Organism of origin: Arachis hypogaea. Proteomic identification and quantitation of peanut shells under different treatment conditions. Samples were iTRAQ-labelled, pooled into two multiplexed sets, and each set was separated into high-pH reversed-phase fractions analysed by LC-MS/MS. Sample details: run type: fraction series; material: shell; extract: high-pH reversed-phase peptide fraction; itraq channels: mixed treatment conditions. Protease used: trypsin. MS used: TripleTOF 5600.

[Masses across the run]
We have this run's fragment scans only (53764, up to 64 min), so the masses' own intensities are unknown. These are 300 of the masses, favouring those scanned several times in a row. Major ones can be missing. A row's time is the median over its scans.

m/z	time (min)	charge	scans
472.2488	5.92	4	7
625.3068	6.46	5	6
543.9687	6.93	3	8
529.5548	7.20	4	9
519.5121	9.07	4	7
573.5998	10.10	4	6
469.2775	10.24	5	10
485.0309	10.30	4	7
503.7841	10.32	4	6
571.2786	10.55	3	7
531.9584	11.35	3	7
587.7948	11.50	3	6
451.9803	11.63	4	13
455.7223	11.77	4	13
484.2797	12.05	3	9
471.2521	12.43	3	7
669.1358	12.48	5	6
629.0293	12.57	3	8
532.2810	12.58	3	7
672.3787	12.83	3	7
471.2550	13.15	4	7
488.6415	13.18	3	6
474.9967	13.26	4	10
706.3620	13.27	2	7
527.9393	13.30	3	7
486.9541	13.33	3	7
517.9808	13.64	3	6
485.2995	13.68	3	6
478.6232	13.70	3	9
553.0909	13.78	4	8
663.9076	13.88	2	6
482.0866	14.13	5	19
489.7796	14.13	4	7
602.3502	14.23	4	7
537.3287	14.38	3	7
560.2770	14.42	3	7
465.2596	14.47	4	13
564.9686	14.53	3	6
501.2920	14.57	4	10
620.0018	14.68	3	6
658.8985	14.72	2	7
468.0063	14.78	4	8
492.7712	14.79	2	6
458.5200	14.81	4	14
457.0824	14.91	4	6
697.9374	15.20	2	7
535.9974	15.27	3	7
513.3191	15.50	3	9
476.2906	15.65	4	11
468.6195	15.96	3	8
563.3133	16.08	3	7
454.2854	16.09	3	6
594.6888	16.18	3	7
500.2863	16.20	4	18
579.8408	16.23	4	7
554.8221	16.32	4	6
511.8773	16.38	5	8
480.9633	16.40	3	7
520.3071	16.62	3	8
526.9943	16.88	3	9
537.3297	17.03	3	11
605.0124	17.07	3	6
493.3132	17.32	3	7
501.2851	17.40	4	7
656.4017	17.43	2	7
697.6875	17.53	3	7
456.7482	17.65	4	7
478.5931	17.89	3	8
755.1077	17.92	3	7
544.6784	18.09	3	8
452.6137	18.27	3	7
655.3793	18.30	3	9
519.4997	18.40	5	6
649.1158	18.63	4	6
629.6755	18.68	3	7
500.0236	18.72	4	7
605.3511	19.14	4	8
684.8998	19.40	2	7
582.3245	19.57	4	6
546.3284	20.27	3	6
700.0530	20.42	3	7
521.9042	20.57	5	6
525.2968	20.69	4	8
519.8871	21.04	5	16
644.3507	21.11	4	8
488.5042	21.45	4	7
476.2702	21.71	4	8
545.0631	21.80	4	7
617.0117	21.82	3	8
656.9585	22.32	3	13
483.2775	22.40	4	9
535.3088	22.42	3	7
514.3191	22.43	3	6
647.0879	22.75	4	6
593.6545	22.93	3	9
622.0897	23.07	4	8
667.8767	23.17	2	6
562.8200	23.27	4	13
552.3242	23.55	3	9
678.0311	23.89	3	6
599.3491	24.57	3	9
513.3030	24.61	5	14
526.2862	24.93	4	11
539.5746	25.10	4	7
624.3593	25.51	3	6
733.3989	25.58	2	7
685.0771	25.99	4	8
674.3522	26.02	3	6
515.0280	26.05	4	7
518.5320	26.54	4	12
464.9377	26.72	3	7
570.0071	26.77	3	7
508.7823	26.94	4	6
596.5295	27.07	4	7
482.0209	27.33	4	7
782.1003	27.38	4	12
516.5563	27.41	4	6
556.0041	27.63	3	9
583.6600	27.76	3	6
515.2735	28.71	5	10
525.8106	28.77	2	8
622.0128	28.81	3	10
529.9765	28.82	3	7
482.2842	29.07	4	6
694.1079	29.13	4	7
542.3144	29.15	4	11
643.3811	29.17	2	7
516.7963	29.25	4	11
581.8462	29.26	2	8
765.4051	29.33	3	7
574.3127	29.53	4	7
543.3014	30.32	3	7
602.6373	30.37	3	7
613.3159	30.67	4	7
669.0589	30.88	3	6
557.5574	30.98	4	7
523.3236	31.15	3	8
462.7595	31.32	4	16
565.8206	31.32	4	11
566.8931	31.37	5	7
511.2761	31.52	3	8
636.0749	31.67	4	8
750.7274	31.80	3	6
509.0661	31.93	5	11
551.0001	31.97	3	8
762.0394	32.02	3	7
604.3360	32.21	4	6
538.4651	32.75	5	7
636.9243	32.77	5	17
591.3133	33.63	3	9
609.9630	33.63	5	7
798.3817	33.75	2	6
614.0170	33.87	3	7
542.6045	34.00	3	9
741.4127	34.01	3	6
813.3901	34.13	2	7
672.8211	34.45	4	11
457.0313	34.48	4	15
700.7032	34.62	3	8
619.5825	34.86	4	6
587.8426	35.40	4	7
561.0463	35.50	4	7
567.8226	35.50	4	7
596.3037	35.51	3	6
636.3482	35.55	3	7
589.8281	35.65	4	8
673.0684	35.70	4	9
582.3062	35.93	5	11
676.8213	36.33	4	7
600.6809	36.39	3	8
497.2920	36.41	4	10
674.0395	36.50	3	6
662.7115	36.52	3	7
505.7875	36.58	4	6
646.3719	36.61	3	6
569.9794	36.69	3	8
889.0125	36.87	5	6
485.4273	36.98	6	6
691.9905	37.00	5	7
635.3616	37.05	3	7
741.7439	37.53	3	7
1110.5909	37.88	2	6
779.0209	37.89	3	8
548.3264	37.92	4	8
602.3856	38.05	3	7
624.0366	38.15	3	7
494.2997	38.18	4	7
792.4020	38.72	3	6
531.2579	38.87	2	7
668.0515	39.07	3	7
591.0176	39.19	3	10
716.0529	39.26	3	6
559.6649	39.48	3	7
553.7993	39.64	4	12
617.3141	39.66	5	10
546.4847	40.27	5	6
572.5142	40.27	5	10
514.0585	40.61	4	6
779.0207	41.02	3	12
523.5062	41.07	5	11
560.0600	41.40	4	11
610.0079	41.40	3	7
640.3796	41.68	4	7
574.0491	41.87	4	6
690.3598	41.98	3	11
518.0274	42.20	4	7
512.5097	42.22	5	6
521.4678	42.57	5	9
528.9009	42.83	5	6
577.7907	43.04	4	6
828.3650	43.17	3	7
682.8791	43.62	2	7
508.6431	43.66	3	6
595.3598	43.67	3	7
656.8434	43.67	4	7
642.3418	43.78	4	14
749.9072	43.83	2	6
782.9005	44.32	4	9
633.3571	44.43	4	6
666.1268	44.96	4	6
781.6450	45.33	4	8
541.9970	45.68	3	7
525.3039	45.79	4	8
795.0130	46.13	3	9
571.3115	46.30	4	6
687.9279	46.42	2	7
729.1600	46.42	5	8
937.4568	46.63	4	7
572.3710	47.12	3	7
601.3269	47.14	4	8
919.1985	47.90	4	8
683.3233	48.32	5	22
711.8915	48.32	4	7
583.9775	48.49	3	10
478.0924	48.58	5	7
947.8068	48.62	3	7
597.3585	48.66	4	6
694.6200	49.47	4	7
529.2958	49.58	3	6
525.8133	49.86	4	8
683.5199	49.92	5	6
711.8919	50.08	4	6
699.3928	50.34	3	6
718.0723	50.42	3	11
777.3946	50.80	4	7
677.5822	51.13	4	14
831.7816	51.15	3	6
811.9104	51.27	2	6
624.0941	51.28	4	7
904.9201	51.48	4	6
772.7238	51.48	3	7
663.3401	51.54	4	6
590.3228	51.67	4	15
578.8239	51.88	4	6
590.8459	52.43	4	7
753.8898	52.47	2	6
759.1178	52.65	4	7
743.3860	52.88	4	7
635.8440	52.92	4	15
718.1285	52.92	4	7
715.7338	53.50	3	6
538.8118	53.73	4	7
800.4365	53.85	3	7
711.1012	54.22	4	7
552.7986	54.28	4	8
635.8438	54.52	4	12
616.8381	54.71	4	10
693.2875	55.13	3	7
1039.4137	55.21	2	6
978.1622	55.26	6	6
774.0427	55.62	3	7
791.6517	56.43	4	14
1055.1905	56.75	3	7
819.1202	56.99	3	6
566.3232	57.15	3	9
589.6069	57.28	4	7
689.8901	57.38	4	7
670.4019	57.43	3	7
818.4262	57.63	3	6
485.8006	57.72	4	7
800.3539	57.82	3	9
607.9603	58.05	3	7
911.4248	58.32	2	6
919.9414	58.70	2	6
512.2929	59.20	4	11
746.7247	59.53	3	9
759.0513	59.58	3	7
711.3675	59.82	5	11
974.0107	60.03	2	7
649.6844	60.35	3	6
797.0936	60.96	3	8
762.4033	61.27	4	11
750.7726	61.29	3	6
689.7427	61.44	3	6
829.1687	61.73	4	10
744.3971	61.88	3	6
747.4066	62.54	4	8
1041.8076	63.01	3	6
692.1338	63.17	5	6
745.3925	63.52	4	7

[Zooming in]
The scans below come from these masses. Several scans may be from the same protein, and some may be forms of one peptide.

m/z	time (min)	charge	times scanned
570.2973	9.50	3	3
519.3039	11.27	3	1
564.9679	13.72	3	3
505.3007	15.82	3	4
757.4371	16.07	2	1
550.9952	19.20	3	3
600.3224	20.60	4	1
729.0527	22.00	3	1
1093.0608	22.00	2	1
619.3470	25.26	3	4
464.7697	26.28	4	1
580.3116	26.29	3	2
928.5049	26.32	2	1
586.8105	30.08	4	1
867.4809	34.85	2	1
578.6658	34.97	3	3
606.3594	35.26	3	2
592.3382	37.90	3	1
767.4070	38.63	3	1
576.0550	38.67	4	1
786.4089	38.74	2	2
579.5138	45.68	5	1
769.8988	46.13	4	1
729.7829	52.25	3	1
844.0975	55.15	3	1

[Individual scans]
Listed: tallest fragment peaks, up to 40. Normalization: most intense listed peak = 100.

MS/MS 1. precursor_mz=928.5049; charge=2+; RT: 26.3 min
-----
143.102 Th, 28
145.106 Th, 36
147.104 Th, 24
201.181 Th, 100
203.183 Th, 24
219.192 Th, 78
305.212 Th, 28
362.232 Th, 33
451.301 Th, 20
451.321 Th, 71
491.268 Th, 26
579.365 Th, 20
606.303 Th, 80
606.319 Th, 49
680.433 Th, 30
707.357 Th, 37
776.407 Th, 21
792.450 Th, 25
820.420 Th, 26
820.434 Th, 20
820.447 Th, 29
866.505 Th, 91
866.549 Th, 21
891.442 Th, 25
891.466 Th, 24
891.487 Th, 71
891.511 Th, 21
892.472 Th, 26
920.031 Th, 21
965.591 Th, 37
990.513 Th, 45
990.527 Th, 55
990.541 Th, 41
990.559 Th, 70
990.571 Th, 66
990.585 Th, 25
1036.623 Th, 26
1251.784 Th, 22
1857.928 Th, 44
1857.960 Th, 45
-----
Proposed sequence: [+304.2054]-GEDTLAVWTQK[+304.2054] [99%]
Protein: a variant or close relative of Amine oxidase (Ahy_A01g000871, A0A445ELD2)
Labelled peaks: whole tag 305.212, b(1) 362.232, y(1) 451.321, b(2) 491.268, b(3) 606.303, y(3) 680.433, b(4) 707.357, b(5) 820.434, y(4) 866.505, b(6) 891.466, b(6) isotope 892.472, y(5) 965.591, b(7) 990.541, y(6) 1036.623

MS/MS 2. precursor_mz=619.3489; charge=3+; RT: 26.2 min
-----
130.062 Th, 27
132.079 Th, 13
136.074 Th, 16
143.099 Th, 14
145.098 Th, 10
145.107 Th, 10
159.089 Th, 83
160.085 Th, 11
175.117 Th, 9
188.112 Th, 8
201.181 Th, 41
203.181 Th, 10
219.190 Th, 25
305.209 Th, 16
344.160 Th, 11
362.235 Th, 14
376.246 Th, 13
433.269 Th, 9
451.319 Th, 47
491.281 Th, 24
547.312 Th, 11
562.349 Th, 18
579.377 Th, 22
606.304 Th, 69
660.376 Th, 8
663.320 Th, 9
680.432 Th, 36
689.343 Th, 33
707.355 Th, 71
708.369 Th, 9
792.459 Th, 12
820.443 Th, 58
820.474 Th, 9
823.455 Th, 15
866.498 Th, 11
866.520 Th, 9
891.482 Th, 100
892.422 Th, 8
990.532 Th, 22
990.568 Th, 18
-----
The same neutral mass as scan 1, at another charge and at about the same time. Recurring here: scan 1's b(3), b(4), b(5), b(6), b(7), y(1), y(3) and y(4).
Proposed sequence: [+304.2054]-GEDTLAVWTQK[+304.2054] [99%]
Protein: a variant or close relative of Amine oxidase (Ahy_A01g000871, A0A445ELD2)
Labelled peaks: imm W 159.089, b(1) 362.235, y(1) 451.319, b(2) 491.281, y(2)-17 562.349, y(2) 579.377, b(3) 606.304, y(3) 680.432, b(4)-18 689.343, b(4) 707.355, b(5) 820.443, y(4) 866.498, b(6) 891.482, b(7) 990.532

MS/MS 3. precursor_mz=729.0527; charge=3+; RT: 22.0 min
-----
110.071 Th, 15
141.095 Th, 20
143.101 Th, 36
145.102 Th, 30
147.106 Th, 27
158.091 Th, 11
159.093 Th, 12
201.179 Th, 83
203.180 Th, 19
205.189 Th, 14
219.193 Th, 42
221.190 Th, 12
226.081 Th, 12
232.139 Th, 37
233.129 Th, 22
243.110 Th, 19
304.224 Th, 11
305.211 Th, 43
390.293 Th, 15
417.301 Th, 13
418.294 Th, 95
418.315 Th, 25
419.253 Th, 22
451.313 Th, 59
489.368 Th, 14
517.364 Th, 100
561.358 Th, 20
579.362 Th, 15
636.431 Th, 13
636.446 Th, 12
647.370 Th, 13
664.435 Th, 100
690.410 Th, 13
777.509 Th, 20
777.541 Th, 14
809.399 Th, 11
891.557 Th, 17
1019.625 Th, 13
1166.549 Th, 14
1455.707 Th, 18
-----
Proposed sequence: [+304.2054]-IVFINQGGDDDQQK[+304.2054] [99%]
Protein: Single-stranded DNA-binding protein (Ahy_A01g000314, A0A445EJT8)
Labelled peaks: whole tag 305.211, a(1) 390.293, b(1) 418.294, y(1) 451.313, a(2) 489.368, b(2) 517.364, a(3) 636.446, b(3) 664.435, y(3)-17 690.410, b(4) 777.509, b(5) 891.557, b(6) 1019.625, y(8) 1166.549

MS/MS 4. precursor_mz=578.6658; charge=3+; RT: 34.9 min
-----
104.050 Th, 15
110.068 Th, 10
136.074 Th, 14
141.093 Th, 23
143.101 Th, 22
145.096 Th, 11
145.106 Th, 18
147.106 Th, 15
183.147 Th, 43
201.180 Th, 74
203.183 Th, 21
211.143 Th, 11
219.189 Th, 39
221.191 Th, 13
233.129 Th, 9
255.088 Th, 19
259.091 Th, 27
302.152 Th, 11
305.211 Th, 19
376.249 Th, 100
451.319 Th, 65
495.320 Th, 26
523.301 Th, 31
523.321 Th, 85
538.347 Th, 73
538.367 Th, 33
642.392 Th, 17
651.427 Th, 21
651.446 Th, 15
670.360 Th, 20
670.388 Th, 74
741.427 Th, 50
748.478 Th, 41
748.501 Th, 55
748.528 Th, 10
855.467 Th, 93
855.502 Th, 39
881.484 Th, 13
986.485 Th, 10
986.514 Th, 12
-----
Proposed sequence: [+304.2054]-AFFANMPLSK[+304.2054] [99%]
Protein: UDP-glucose:glycoprotein glucosyltransferase (Ahy_A10g050686, A0A445BA60)
Labelled peaks: imm M 104.050, PL internal 211.143, whole tag 305.211, b(1) 376.249, y(1) 451.319, a(2) 495.320, b(2) 523.321, y(2) 538.347, a(3) 642.392, y(3) 651.427, b(3) 670.388, b(4) 741.427, y(4) 748.478, b(5) 855.467, b(6) 986.514

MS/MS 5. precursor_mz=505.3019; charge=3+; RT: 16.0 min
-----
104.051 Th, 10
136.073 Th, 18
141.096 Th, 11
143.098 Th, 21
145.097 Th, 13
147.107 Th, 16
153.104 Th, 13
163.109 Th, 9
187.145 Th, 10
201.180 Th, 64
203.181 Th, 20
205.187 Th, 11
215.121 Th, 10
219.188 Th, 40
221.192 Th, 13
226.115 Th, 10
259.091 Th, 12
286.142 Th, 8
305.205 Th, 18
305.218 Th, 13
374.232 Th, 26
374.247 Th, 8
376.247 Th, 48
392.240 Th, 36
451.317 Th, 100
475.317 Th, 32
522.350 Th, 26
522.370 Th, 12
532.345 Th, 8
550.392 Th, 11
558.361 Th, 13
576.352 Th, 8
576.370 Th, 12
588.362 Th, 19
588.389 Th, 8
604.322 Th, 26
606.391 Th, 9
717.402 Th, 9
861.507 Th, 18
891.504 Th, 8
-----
Proposed sequence: [+304.2054]-AVTLDGMAK[+304.2054] [99%]
Protein: NAD-dependent epimerase/dehydratase domain-containing protein (Ahy_B02g058171, A0A445AE11)
Labelled peaks: imm M 104.051, b(1) 376.247, y(1) 451.317, b(2) 475.317, y(2) 522.350, b(3)-18 558.361, b(3) 576.370, b(6) 861.507

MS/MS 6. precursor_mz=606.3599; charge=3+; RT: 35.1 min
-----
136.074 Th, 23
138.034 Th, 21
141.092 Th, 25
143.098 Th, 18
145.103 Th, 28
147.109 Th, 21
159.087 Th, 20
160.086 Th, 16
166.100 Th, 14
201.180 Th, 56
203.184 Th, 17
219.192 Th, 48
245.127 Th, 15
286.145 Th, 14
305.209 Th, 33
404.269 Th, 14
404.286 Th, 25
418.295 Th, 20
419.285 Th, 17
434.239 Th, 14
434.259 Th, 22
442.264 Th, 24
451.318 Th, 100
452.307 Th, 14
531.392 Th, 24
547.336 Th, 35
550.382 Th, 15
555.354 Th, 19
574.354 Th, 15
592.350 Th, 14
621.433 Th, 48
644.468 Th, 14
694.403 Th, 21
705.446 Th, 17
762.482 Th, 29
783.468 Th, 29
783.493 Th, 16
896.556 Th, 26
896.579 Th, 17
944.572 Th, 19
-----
Proposed sequence: [+304.2054]-HIVEIIEEVK[+304.2054] [99%]
Protein: UDP-glucose:glycoprotein glucosyltransferase (Ahy_A10g050686, A0A445BA60)
Labelled peaks: whole tag 305.209, b(1) 442.264, y(1) 451.318, y(2) 550.382, b(2) 555.354, b(4) 783.468, b(5) 896.556

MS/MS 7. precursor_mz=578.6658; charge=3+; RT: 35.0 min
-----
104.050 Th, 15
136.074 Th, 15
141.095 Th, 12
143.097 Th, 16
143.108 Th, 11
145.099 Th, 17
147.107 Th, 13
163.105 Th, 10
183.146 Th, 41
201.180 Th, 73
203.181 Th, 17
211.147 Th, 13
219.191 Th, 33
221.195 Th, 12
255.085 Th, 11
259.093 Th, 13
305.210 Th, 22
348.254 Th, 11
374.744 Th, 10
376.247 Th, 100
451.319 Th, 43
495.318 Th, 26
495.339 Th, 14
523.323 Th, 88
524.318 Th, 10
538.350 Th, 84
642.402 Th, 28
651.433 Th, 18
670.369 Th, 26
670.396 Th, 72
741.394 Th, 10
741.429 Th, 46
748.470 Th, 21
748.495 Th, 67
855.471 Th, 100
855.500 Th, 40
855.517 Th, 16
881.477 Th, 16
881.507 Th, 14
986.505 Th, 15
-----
The same precursor as scan 4 and at about the same time. Shared peaks include that scan's b(3), b(4), b(5), b(6), y(1), y(2), y(3) and y(4).
Proposed sequence: [+304.2054]-AFFANMPLSK[+304.2054] [99%]
Protein: UDP-glucose:glycoprotein glucosyltransferase (Ahy_A10g050686, A0A445BA60)
Labelled peaks: imm M 104.050, a(1) 348.254, y(4)^2+ 374.744, b(1) 376.247, y(1) 451.319, a(2) 495.318, b(2) 523.323, y(2) 538.350, a(3) 642.402, y(3) 651.433, b(3) 670.396, b(4) 741.429, y(4) 748.495, b(5) 855.471, b(6) 986.505

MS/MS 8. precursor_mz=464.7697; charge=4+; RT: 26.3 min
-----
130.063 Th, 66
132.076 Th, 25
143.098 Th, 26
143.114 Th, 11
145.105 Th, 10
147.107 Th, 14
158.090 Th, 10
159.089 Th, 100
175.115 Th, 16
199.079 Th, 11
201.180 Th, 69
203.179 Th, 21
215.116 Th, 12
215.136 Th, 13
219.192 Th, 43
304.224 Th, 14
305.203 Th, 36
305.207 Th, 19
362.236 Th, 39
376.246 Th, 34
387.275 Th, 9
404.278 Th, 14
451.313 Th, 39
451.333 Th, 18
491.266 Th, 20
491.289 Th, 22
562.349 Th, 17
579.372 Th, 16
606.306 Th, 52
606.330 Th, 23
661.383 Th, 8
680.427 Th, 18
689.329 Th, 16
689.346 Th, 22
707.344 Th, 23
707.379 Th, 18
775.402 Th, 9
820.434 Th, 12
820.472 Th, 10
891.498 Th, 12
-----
The same neutral mass as scan 2, at another charge and at about the same time. Recurring here: scan 2's b(1), b(3), b(4), b(5), y(1), y(2) and y(3).
Proposed sequence: [+304.2054]-GEDTLAVWTQK[+304.2054] [99%]
Protein: a variant or close relative of Amine oxidase (Ahy_A01g000871, A0A445ELD2)
Labelled peaks: imm W 159.089, b(1) 362.236, y(1) 451.313, y(2)-17 562.349, y(2) 579.372, b(3) 606.306, y(3) 680.427, b(4)-18 689.346, b(4) 707.344, b(5) 820.434

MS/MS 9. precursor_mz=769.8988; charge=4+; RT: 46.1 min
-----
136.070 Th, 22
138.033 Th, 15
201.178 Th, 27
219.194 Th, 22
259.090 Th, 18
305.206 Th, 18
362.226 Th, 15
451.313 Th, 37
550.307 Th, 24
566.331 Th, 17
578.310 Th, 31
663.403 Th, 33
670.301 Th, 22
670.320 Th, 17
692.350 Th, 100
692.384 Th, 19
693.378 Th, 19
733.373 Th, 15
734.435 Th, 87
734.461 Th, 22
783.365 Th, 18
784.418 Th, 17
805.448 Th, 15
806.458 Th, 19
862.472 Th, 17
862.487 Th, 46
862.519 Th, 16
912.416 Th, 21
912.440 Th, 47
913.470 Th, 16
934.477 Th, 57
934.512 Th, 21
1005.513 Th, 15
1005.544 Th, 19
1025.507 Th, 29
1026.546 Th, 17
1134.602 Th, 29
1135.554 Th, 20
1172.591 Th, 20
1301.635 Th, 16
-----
Proposed sequence: [+304.2054]-GSTLAPFAGNNMLILYSC[+57.0215]PAQDK[+304.2054] [60%]
Protein: Multiple inositol polyphosphate phosphatase 1 (Ahy_A10g047693, A0A445B383), if the peptide is right
Labelled peaks: b(1) 362.226, y(1) 451.313, b(3) 550.307, y(2) 566.331, b(4) 663.403, b(5) 734.435, y(5) 862.487, y(6)-17 1005.513

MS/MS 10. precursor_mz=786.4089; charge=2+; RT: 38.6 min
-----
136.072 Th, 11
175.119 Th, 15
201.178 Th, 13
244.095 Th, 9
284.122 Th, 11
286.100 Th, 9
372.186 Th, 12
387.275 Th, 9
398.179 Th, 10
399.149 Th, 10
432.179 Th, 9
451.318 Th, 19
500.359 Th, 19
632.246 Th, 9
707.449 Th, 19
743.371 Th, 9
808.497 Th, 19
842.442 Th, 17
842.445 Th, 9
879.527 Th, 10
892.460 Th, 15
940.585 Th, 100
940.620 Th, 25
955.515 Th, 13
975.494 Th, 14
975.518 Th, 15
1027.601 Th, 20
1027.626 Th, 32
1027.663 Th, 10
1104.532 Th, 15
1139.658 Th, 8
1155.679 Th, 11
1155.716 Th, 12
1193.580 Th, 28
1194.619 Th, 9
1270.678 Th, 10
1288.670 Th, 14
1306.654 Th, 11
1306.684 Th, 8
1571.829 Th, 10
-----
Proposed sequence: [+42.0106]-ASTDQSPTLEILVR [99%]
Protein: Eukaryotic translation initiation factor 2A (Ahy_A10g049586, A0A445B7I0)
Labelled peaks: y(1) 175.119, b(3)-18 284.122, y(3) 387.275, b(4)-18 399.149, y(4) 500.359, b(6) 632.246, y(8) 940.585, y(9) 1027.626, y(10) 1155.679, y(11) 1270.678, prec 1571.829

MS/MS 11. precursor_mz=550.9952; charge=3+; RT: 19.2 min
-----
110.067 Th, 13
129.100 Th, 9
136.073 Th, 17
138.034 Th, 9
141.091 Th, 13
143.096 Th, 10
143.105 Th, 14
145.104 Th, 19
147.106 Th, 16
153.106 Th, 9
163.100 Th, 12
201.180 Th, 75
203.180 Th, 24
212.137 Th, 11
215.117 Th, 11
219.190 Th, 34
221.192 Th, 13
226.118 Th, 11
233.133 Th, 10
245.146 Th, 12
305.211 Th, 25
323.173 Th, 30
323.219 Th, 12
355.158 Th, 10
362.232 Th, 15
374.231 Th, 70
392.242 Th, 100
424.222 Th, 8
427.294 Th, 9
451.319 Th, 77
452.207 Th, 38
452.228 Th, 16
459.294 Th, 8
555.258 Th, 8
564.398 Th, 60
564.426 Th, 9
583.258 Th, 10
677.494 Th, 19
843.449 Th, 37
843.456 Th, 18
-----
Proposed sequence: [+304.2054]-SPPQEMLLK[+304.2054] [99%]
Protein: UDP-glucose:glycoprotein glucosyltransferase (Ahy_A10g050686, A0A445BA60)
Labelled peaks: whole tag 305.211, PPQ internal 323.173, PQE internal 355.158, b(1) 392.242, y(1) 451.319, y(2) 564.398, y(3) 677.494, b(5) 843.449

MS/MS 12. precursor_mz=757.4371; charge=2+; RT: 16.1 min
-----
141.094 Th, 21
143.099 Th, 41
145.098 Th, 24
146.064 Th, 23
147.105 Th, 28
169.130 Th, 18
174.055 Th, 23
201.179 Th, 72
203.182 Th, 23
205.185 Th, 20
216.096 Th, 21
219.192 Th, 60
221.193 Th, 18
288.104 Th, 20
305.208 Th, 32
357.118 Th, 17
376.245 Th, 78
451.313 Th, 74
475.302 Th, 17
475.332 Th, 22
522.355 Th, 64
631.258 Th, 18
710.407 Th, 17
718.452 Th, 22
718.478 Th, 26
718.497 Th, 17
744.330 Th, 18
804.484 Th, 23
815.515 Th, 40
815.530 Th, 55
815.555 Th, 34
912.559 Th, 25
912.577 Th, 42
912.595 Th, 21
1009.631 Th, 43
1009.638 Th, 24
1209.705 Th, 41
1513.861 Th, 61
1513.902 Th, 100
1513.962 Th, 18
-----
Same neutral mass as scan 5, in a different charge state and at about the same time. The peaks in common include that scan's b(1), y(1) and y(2).
Proposed sequence: [+304.2054]-AVTLDGMAK[+304.2054] [99%]
Protein: NAD-dependent epimerase/dehydratase domain-containing protein (Ahy_B02g058171, A0A445AE11)
Labelled peaks: whole tag 305.208, b(1) 376.245, y(1) 451.313, y(2) 522.355, y(4) 710.407, b(5) 804.484, prec 1513.861

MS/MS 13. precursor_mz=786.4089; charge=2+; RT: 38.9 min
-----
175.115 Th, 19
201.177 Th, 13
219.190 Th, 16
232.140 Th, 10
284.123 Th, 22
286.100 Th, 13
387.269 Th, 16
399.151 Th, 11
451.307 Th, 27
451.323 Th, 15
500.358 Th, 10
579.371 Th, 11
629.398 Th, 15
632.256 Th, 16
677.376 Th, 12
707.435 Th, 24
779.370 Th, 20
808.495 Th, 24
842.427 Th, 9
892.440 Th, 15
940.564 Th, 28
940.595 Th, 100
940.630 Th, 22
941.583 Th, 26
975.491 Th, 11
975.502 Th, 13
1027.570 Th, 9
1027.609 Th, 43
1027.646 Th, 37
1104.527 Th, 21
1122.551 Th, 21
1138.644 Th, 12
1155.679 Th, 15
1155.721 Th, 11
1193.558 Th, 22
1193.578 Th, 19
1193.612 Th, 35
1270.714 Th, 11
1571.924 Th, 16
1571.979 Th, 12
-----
The same precursor as scan 10 and at about the same time. Recurring here: that scan's b(6), y(3), y(4), y(8), y(9) and y(10).
Proposed sequence: [+42.0106]-ASTDQSPTLEILVR [99%]
Protein: Eukaryotic translation initiation factor 2A (Ahy_A10g049586, A0A445B7I0)
Labelled peaks: b(3)-18 284.123, y(3) 387.269, b(4)-18 399.151, y(4) 500.358, y(5) 629.398, b(6) 632.256, y(12)-18^2+ 677.376, y(8) 940.595, y(9) 1027.609, y(10)-17 1138.644, y(10) 1155.679, y(11) 1270.714

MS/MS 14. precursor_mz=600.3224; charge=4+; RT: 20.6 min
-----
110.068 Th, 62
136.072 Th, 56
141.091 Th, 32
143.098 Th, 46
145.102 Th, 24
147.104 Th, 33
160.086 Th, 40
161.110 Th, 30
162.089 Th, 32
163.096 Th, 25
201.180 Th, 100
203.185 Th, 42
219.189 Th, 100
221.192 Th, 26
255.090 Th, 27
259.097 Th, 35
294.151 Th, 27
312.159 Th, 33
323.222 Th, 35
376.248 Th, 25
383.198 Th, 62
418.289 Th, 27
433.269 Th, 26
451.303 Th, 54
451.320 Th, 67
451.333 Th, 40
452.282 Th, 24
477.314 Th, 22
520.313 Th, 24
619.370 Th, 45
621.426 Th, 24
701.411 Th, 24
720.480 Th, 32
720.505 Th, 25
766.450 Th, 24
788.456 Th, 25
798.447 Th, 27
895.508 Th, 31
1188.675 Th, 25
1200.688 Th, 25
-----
Proposed sequence: [+304.2054]-SAGVIQN[+0.9840]LVESDEEVAK[+304.2054] picked at isotope +1 [35%] / [+304.2054]-SAGVIQ[+0.9840]N[+0.9840]LVESDEEVAK[+304.2054] [10%]
Protein: Uncharacterized protein (Ahy_B09g094838, A0A444XC96), if the peptide is right
Labelled peaks for the leading candidate: y(1) 451.320, b(3) 520.313, b(4) 619.370, y(3) 621.426

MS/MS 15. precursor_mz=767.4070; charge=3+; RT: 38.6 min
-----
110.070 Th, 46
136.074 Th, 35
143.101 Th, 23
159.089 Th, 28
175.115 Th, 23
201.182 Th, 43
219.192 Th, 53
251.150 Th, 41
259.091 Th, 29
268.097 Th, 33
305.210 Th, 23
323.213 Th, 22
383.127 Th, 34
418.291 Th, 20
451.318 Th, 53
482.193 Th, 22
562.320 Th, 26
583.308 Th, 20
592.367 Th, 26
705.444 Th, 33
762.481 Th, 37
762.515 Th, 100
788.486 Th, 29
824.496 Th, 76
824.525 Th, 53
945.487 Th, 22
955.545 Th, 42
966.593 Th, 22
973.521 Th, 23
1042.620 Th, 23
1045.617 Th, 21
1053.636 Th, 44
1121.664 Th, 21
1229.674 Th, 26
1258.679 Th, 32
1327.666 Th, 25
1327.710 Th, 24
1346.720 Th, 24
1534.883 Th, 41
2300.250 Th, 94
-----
Proposed sequence: [+304.2054]-TSVLTWEHSMPGAITIPR [90%]
Protein: Amine oxidase (Ahy_A01g000871, A0A445ELD2)
Labelled peaks: imm H 110.070, b(3) 592.367, b(4) 705.444, b(5)-18 788.486, y(8) 824.496, y(9) 955.545, b(8) 1258.679, b(9)-18 1327.710, prec 2300.250

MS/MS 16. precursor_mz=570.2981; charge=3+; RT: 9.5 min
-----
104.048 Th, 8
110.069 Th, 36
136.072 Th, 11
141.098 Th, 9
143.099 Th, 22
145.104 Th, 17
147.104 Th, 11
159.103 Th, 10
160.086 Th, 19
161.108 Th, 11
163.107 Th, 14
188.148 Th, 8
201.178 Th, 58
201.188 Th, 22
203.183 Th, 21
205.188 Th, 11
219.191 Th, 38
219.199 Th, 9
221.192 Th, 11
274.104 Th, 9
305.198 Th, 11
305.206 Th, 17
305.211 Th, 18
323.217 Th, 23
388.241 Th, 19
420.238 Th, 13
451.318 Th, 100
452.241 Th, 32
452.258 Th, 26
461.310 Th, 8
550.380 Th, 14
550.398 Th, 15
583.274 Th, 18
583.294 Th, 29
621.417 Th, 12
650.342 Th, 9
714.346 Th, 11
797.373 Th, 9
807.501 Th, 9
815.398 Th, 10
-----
Proposed sequence: [+304.2054]-M[+15.9949]MMTSGEAVK[+304.2054] [85%] / [+304.2054]-MM[+15.9949]MTSGEAVK[+304.2054] [10%]
Protein: ADP,ATP carrier protein (Ahy_A08g040348, A0A445BYZ0)
Labelled peaks for the leading candidate: SGE internal 274.104, whole tag 305.211, y(1) 451.318, b(1) 452.241, y(2) 550.380, b(2) 583.294, y(3) 621.417, b(4)-18 797.373, y(5) 807.501

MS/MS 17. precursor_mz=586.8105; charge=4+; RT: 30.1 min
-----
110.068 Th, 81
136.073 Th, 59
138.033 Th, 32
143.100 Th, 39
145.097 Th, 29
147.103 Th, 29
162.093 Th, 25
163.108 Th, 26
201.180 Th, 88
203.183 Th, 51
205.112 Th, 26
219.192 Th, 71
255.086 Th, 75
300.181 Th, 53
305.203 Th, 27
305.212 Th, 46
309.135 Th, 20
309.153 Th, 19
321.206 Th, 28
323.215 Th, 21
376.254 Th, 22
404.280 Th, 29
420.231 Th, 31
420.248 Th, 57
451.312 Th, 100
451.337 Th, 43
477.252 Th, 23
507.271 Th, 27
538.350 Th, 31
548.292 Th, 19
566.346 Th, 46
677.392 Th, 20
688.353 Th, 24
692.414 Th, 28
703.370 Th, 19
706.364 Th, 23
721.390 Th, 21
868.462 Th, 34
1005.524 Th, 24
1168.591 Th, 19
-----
Proposed sequence: [+304.2054]-N[+0.9840]SLTFHYIGLDDPDK[+304.2054] [99%]
Protein: Amine oxidase (Ahy_A01g000871, A0A445ELD2)
Labelled peaks: imm H 110.068, imm Y 136.073, whole tag 305.212, b(1) 420.231, y(1) 451.312, b(2) 507.271, y(2) 566.346, b(4) 721.390, b(5) 868.462, b(6) 1005.524, b(7) 1168.591

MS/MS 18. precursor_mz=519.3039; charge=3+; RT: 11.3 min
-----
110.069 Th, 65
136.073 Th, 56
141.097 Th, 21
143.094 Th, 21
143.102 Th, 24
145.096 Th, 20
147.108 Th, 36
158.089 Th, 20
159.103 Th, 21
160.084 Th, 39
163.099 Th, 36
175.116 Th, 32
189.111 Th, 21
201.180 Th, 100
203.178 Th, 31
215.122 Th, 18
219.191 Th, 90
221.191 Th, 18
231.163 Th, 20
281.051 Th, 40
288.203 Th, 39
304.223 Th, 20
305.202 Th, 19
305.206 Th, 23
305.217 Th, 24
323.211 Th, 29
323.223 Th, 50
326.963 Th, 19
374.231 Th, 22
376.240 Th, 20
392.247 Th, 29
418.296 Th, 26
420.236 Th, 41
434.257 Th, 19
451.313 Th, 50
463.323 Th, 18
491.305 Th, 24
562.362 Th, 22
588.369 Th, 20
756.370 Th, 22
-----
Proposed sequence: none found

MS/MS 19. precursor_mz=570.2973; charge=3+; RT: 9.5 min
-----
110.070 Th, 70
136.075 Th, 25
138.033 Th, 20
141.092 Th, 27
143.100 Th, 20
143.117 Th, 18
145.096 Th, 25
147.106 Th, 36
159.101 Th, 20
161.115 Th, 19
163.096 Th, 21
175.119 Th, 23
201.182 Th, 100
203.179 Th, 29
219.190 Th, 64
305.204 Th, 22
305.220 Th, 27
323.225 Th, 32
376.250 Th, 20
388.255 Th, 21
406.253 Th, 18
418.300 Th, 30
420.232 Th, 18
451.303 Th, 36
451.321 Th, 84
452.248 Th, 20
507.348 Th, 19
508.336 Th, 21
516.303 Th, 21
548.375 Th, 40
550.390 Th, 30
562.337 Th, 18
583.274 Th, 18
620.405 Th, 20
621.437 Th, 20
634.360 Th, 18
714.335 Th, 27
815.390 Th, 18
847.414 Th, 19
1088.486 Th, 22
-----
The same precursor as scan 16 and at about the same time. Recurring here: scan 16's b(1), y(1) and y(2).
Proposed sequence: [+304.2054]-M[+15.9949]MMTSGEAVK[+304.2054] [90%]
Protein: ADP,ATP carrier protein (Ahy_A08g040348, A0A445BYZ0)
Labelled peaks: y(1) 451.321, b(1) 452.248, y(2) 550.390, y(3) 621.437, b(3) 714.335, b(4) 815.390, b(7) 1088.486

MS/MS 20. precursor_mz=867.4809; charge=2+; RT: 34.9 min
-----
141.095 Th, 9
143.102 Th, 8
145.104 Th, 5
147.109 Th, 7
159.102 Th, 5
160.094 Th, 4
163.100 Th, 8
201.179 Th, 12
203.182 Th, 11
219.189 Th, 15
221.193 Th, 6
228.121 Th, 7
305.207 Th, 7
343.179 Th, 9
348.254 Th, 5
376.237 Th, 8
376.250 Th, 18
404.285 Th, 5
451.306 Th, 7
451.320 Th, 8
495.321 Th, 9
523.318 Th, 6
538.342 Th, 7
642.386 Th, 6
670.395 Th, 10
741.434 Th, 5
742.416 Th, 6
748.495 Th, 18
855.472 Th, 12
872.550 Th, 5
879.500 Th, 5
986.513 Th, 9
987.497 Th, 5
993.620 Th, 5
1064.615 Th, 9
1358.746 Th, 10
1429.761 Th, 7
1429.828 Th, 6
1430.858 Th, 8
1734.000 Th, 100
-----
The same neutral mass as scan 4, at another charge and at about the same time. Shared peaks include scan 4's b(2), b(3), b(4), b(5), b(6), y(1), y(2) and y(4).
Proposed sequence: [+304.2054]-AFFANMPLSK[+304.2054] [99%]
Protein: UDP-glucose:glycoprotein glucosyltransferase (Ahy_A10g050686, A0A445BA60)
Labelled peaks: a(1) 348.254, b(1) 376.250, y(1) 451.320, a(2) 495.321, b(2) 523.318, y(2) 538.342, a(3) 642.386, b(3) 670.395, b(4) 741.434, y(4) 748.495, b(5) 855.472, b(6) 986.513, y(7) 1064.615, y(9) 1358.746, prec 1734.000

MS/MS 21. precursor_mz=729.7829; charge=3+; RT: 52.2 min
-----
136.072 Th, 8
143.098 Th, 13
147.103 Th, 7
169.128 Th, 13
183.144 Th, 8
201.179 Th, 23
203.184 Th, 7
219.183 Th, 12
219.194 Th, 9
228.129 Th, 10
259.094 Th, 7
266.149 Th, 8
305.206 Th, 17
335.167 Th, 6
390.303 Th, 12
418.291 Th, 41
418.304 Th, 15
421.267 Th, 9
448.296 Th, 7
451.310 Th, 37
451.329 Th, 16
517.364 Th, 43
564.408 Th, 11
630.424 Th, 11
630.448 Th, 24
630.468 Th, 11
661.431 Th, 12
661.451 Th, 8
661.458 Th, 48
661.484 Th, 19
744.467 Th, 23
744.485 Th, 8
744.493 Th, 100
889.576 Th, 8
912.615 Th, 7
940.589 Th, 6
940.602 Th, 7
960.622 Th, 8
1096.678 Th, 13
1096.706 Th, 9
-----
Proposed sequence: [+304.2054]-IVLNPVSSLADLPLK[+304.2054] [99%]
Protein: UDP-glucose:glycoprotein glucosyltransferase (Ahy_A10g050686, A0A445BA60)
Labelled peaks: a(1) 390.303, b(1) 418.291, y(1) 451.310, b(2) 517.364, y(2) 564.408, b(3) 630.448, y(3) 661.458, b(4) 744.493, y(5) 889.576, a(6) 912.615, b(6) 940.602, y(6) 960.622, b(8)-18 1096.678

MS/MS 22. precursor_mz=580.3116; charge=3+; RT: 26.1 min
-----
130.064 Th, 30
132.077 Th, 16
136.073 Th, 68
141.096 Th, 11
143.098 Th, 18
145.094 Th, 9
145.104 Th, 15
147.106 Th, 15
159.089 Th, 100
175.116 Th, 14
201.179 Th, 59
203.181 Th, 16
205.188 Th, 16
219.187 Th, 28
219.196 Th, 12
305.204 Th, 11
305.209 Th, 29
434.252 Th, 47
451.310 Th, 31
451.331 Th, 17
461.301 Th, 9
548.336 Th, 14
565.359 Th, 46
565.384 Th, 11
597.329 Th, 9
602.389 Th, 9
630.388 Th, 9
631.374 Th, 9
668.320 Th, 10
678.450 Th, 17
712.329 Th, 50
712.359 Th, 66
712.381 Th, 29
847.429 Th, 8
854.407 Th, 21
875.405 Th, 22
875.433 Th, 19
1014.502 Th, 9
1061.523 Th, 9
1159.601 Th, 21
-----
Proposed sequence: [+304.2054]-EYDYWINK[+304.2054] [99%]
Protein: glycerophosphodiester phosphodiesterase (Ahy_A01g000217, A0A445EJY1)
Labelled peaks: imm W 159.089, whole tag 305.209, b(1) 434.252, y(1) 451.310, y(2)-17 548.336, y(2) 565.359, b(2) 597.329, y(3) 678.450, b(3) 712.359, b(4) 875.405

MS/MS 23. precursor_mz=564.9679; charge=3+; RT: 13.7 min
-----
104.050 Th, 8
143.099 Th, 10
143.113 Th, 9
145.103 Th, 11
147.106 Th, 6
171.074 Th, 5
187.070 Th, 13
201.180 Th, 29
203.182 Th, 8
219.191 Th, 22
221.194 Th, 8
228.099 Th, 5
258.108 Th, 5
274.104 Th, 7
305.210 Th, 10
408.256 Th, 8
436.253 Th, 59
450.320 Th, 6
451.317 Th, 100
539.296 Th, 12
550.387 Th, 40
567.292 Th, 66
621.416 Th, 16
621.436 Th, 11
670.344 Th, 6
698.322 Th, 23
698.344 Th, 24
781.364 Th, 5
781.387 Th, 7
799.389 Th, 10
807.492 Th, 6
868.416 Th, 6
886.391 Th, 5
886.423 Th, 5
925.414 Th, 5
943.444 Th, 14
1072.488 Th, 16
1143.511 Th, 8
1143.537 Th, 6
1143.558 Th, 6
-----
Against scan 19, this peptide measures about 15.99 Da lighter. Recurring here: that scan's y(1) and y(2). Shifted by that mass: that scan's b(1) to 436.253, b(3) to 698.344, b(4) to 799.389, b(7) to 1072.488.
Proposed sequence: [+304.2054]-MMMTSGEAVK[+304.2054] [99%]
Protein: ADP,ATP carrier protein (Ahy_A08g040348, A0A445BYZ0)
Labelled peaks: imm M 104.050, GEA internal 258.108, SGE internal 274.104, a(1) 408.256, b(1) 436.253, y(1) 451.317, a(2) 539.296, y(2) 550.387, b(2) 567.292, y(3) 621.416, a(3) 670.344, b(3) 698.344, b(4)-18 781.364, b(4) 799.389, y(5) 807.492, b(5)-18 868.416, b(5) 886.423, b(6)-18 925.414, b(6) 943.444, b(7) 1072.488, b(8) 1143.511

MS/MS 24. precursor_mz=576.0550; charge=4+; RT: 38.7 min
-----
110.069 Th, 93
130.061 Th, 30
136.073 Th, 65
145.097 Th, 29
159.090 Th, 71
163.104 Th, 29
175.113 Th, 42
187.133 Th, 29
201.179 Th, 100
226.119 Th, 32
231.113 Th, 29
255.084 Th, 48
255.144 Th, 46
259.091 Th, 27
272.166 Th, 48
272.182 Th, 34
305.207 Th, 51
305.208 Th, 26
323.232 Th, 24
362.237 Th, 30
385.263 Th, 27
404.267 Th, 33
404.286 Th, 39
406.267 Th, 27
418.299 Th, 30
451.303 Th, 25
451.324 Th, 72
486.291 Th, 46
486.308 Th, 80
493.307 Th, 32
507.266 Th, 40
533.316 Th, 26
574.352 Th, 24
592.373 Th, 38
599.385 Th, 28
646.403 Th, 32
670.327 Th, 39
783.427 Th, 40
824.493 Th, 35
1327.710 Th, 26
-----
Proposed sequence: [+304.2054]-TSVLTWEHSMPGAITIPR picked at isotope +1 [85%]
Protein: Amine oxidase (Ahy_A01g000871, A0A445ELD2)
Labelled peaks: imm H 110.069, imm W 159.090, PGA internal 226.119, y(2)-17 255.144, y(3) 385.263, b(1) 406.267, y(4) 486.308, b(2) 493.307, b(3)-18 574.352, b(3) 592.373, y(5) 599.385, y(8) 824.493, b(9)-18 1327.710

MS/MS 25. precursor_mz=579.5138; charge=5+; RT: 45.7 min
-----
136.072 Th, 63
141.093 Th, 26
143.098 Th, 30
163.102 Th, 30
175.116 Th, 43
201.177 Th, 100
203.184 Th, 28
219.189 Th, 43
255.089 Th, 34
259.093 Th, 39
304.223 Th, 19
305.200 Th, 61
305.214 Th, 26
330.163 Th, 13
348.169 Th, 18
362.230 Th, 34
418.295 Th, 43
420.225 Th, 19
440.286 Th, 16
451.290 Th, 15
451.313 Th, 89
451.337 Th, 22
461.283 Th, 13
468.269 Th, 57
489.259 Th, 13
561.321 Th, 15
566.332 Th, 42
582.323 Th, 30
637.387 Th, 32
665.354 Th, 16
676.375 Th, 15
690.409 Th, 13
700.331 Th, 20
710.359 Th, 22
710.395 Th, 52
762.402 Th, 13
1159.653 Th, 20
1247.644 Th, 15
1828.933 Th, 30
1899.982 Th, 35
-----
Proposed sequence: [+304.2054]-YNAGIAFNRPDFSAALMLADK[+304.2054] [90%]
Protein: Mitochondrial outer membrane protein porin (Ahy_A01g001510, A0A445ENH5)
Labelled peaks: whole tag 305.214, a(1) 440.286, y(1) 451.313, b(1) 468.269, AFNR internal 489.259, b(2) 582.323, y(3) 637.387, b(11)^2+ 762.402, b(14) 1828.933, b(15) 1899.982

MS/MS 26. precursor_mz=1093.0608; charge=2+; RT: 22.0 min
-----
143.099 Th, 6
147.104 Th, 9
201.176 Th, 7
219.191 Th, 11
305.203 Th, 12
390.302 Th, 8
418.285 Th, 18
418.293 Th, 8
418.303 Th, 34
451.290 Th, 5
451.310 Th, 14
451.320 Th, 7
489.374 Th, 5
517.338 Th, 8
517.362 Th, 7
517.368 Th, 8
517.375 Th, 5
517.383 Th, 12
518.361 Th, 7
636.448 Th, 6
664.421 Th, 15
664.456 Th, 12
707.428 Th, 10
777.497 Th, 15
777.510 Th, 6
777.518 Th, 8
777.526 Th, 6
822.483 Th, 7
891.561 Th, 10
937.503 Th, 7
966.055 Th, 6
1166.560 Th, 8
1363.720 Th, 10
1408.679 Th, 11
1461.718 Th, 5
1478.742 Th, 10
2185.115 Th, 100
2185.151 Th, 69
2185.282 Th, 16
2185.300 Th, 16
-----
Same neutral mass as scan 3, at another charge and at about the same time. Recurring here: scan 3's b(1), b(2), b(3), b(4), b(5), y(1) and y(8).
Proposed sequence: [+304.2054]-IVFINQGGDDDQQK[+304.2054] [99%]
Protein: Single-stranded DNA-binding protein (Ahy_A01g000314, A0A445EJT8)
Labelled peaks: a(1) 390.302, b(1) 418.293, y(1) 451.320, a(2) 489.374, b(2) 517.368, a(3) 636.448, b(3) 664.421, y(3) 707.428, b(4) 777.518, b(5) 891.561, y(5) 937.503, y(8) 1166.560, b(10) 1363.720, y(10) 1408.679, b(11)-17 1461.718, b(11) 1478.742

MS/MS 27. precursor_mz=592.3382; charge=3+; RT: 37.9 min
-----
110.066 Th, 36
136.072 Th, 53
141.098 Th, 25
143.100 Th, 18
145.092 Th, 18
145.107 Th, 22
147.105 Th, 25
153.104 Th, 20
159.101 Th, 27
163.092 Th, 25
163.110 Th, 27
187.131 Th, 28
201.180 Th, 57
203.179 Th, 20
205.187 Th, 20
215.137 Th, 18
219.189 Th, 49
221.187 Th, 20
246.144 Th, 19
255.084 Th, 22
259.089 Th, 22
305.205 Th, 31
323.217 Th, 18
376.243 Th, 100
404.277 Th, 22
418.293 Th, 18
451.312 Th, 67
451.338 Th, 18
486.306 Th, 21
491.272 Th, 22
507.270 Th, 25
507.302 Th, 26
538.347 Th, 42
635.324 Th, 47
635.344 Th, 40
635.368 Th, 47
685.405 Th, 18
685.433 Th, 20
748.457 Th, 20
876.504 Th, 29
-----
Proposed sequence: [+304.2054]-AMQLQTLFSK[+304.2054] [99%]
Protein: RST domain-containing protein (Ahy_A06g030858, A0A445CXM5)
Labelled peaks: b(1) 376.243, y(1) 451.312, y(2) 538.347, b(3) 635.344, y(3) 685.405, b(5) 876.504

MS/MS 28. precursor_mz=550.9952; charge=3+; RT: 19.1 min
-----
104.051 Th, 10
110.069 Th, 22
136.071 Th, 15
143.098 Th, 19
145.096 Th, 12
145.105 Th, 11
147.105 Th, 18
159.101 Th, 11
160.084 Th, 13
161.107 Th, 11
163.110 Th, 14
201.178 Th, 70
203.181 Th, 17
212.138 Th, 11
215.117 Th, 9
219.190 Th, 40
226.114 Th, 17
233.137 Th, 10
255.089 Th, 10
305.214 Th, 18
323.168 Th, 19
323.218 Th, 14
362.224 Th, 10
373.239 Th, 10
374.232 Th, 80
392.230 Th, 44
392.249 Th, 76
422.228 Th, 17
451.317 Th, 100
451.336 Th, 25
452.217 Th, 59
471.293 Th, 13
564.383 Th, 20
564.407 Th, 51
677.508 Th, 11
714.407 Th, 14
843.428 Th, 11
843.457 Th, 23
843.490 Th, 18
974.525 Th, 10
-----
Same precursor as scan 11 and at about the same time. The peaks in common include that scan's b(1), b(5), y(1) and y(2).
Proposed sequence: [+304.2054]-SPPQEMLLK[+304.2054] [99%]
Protein: UDP-glucose:glycoprotein glucosyltransferase (Ahy_A10g050686, A0A445BA60)
Labelled peaks: imm M 104.051, whole tag 305.214, b(1) 392.249, y(1) 451.317, PPQE internal 452.217, b(2)-18 471.293, y(2) 564.407, b(4) 714.407, b(5) 843.457

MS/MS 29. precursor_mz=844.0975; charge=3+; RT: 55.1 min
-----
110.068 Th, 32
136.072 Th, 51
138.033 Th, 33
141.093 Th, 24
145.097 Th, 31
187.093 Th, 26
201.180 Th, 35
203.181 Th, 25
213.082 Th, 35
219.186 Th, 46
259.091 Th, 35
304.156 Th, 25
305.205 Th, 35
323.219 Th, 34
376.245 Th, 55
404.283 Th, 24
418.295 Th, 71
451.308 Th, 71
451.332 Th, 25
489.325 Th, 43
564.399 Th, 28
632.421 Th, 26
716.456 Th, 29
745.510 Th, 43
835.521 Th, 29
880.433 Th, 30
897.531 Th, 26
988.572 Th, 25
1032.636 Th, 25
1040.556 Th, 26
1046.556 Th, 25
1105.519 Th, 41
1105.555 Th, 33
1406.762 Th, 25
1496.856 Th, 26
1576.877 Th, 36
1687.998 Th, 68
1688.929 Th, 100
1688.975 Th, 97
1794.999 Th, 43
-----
Proposed sequence: [+304.2054]-LITLFSAPDYPQFQATEER [90%]
Protein: Serine/threonine-protein phosphatase (Ahy_A01g003817, A0A445ETZ6)
Labelled peaks: imm Y 136.072, y(2) 304.156, b(1) 418.295, b(3) 632.421, b(4) 745.510, y(7) 880.433, b(7)-18 1032.636, y(9) 1105.519

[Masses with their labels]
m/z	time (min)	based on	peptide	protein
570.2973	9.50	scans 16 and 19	[+304.2054]-M[+15.9949]MMTSGEAVK[+304.2054]	ADP,ATP carrier protein (A0A445BYZ0)
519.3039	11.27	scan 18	unassigned	-
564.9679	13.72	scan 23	[+304.2054]-MMMTSGEAVK[+304.2054]	ADP,ATP carrier protein (A0A445BYZ0)
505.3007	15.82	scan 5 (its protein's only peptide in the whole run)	[+304.2054]-AVTLDGMAK[+304.2054]	NAD-dependent epimerase/dehydratase domain-containing protein (A0A445AE11) (rests on one peptide)
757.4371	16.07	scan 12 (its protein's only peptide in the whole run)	[+304.2054]-AVTLDGMAK[+304.2054]	NAD-dependent epimerase/dehydratase domain-containing protein (A0A445AE11) (rests on one peptide)
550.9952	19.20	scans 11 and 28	[+304.2054]-SPPQEMLLK[+304.2054]	UDP-glucose:glycoprotein glucosyltransferase (A0A445BA60)
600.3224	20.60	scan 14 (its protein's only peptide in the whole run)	[+304.2054]-SAGVIQN[+0.9840]LVESDEEVAK[+304.2054] picked at isotope +1 (only a guess)	Uncharacterized protein (A0A444XC96), if the peptide is right (rests on one peptide)
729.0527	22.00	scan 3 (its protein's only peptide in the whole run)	[+304.2054]-IVFINQGGDDDQQK[+304.2054]	Single-stranded DNA-binding protein (A0A445EJT8) (rests on one peptide)
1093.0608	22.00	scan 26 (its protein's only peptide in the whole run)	[+304.2054]-IVFINQGGDDDQQK[+304.2054]	Single-stranded DNA-binding protein (A0A445EJT8) (rests on one peptide)
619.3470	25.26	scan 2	[+304.2054]-GEDTLAVWTQK[+304.2054]	a variant or close relative of Amine oxidase (A0A445ELD2)
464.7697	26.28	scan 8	[+304.2054]-GEDTLAVWTQK[+304.2054]	a variant or close relative of Amine oxidase (A0A445ELD2)
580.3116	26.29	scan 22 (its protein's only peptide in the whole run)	[+304.2054]-EYDYWINK[+304.2054]	glycerophosphodiester phosphodiesterase (A0A445EJY1) (rests on one peptide)
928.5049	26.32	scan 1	[+304.2054]-GEDTLAVWTQK[+304.2054]	a variant or close relative of Amine oxidase (A0A445ELD2)
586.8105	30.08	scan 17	[+304.2054]-N[+0.9840]SLTFHYIGLDDPDK[+304.2054]	Amine oxidase (A0A445ELD2)
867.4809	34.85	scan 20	[+304.2054]-AFFANMPLSK[+304.2054]	UDP-glucose:glycoprotein glucosyltransferase (A0A445BA60)
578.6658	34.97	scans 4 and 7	[+304.2054]-AFFANMPLSK[+304.2054]	UDP-glucose:glycoprotein glucosyltransferase (A0A445BA60)
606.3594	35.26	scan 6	[+304.2054]-HIVEIIEEVK[+304.2054]	UDP-glucose:glycoprotein glucosyltransferase (A0A445BA60)
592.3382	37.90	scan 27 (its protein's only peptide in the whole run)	[+304.2054]-AMQLQTLFSK[+304.2054]	RST domain-containing protein (A0A445CXM5) (rests on one peptide)
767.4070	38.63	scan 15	[+304.2054]-TSVLTWEHSMPGAITIPR	Amine oxidase (A0A445ELD2)
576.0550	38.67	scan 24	[+304.2054]-TSVLTWEHSMPGAITIPR picked at isotope +1	Amine oxidase (A0A445ELD2)
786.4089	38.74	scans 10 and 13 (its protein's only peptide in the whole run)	[+42.0106]-ASTDQSPTLEILVR	Eukaryotic translation initiation factor 2A (A0A445B7I0) (rests on one peptide)
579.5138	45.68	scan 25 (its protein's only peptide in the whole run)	[+304.2054]-YNAGIAFNRPDFSAALMLADK[+304.2054]	Mitochondrial outer membrane protein porin (A0A445ENH5) (rests on one peptide)
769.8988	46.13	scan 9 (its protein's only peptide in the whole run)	[+304.2054]-GSTLAPFAGNNMLILYSC[+57.0215]PAQDK[+304.2054] (uncertain)	Multiple inositol polyphosphate phosphatase 1 (A0A445B383), if the peptide is right (rests on one peptide)
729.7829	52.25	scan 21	[+304.2054]-IVLNPVSSLADLPLK[+304.2054]	UDP-glucose:glycoprotein glucosyltransferase (A0A445BA60)
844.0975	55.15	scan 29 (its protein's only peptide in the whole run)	[+304.2054]-LITLFSAPDYPQFQATEER	Serine/threonine-protein phosphatase (A0A445ETZ6) (rests on one peptide)

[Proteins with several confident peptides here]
- Scans 1, 2, 8, 15, 17 and 24: 3 peptides of Amine oxidase (Ahy_A01g000871, A0A445ELD2) or of its close relatives.
- Scans 4, 6, 7, 11, 20, 21 and 28: 4 peptides of UDP-glucose:glycoprotein glucosyltransferase (Ahy_A10g050686, A0A445BA60). These scans cover residues 663-671, 982-991, 1080-1094 and 1119-1128 of its 1638 residues.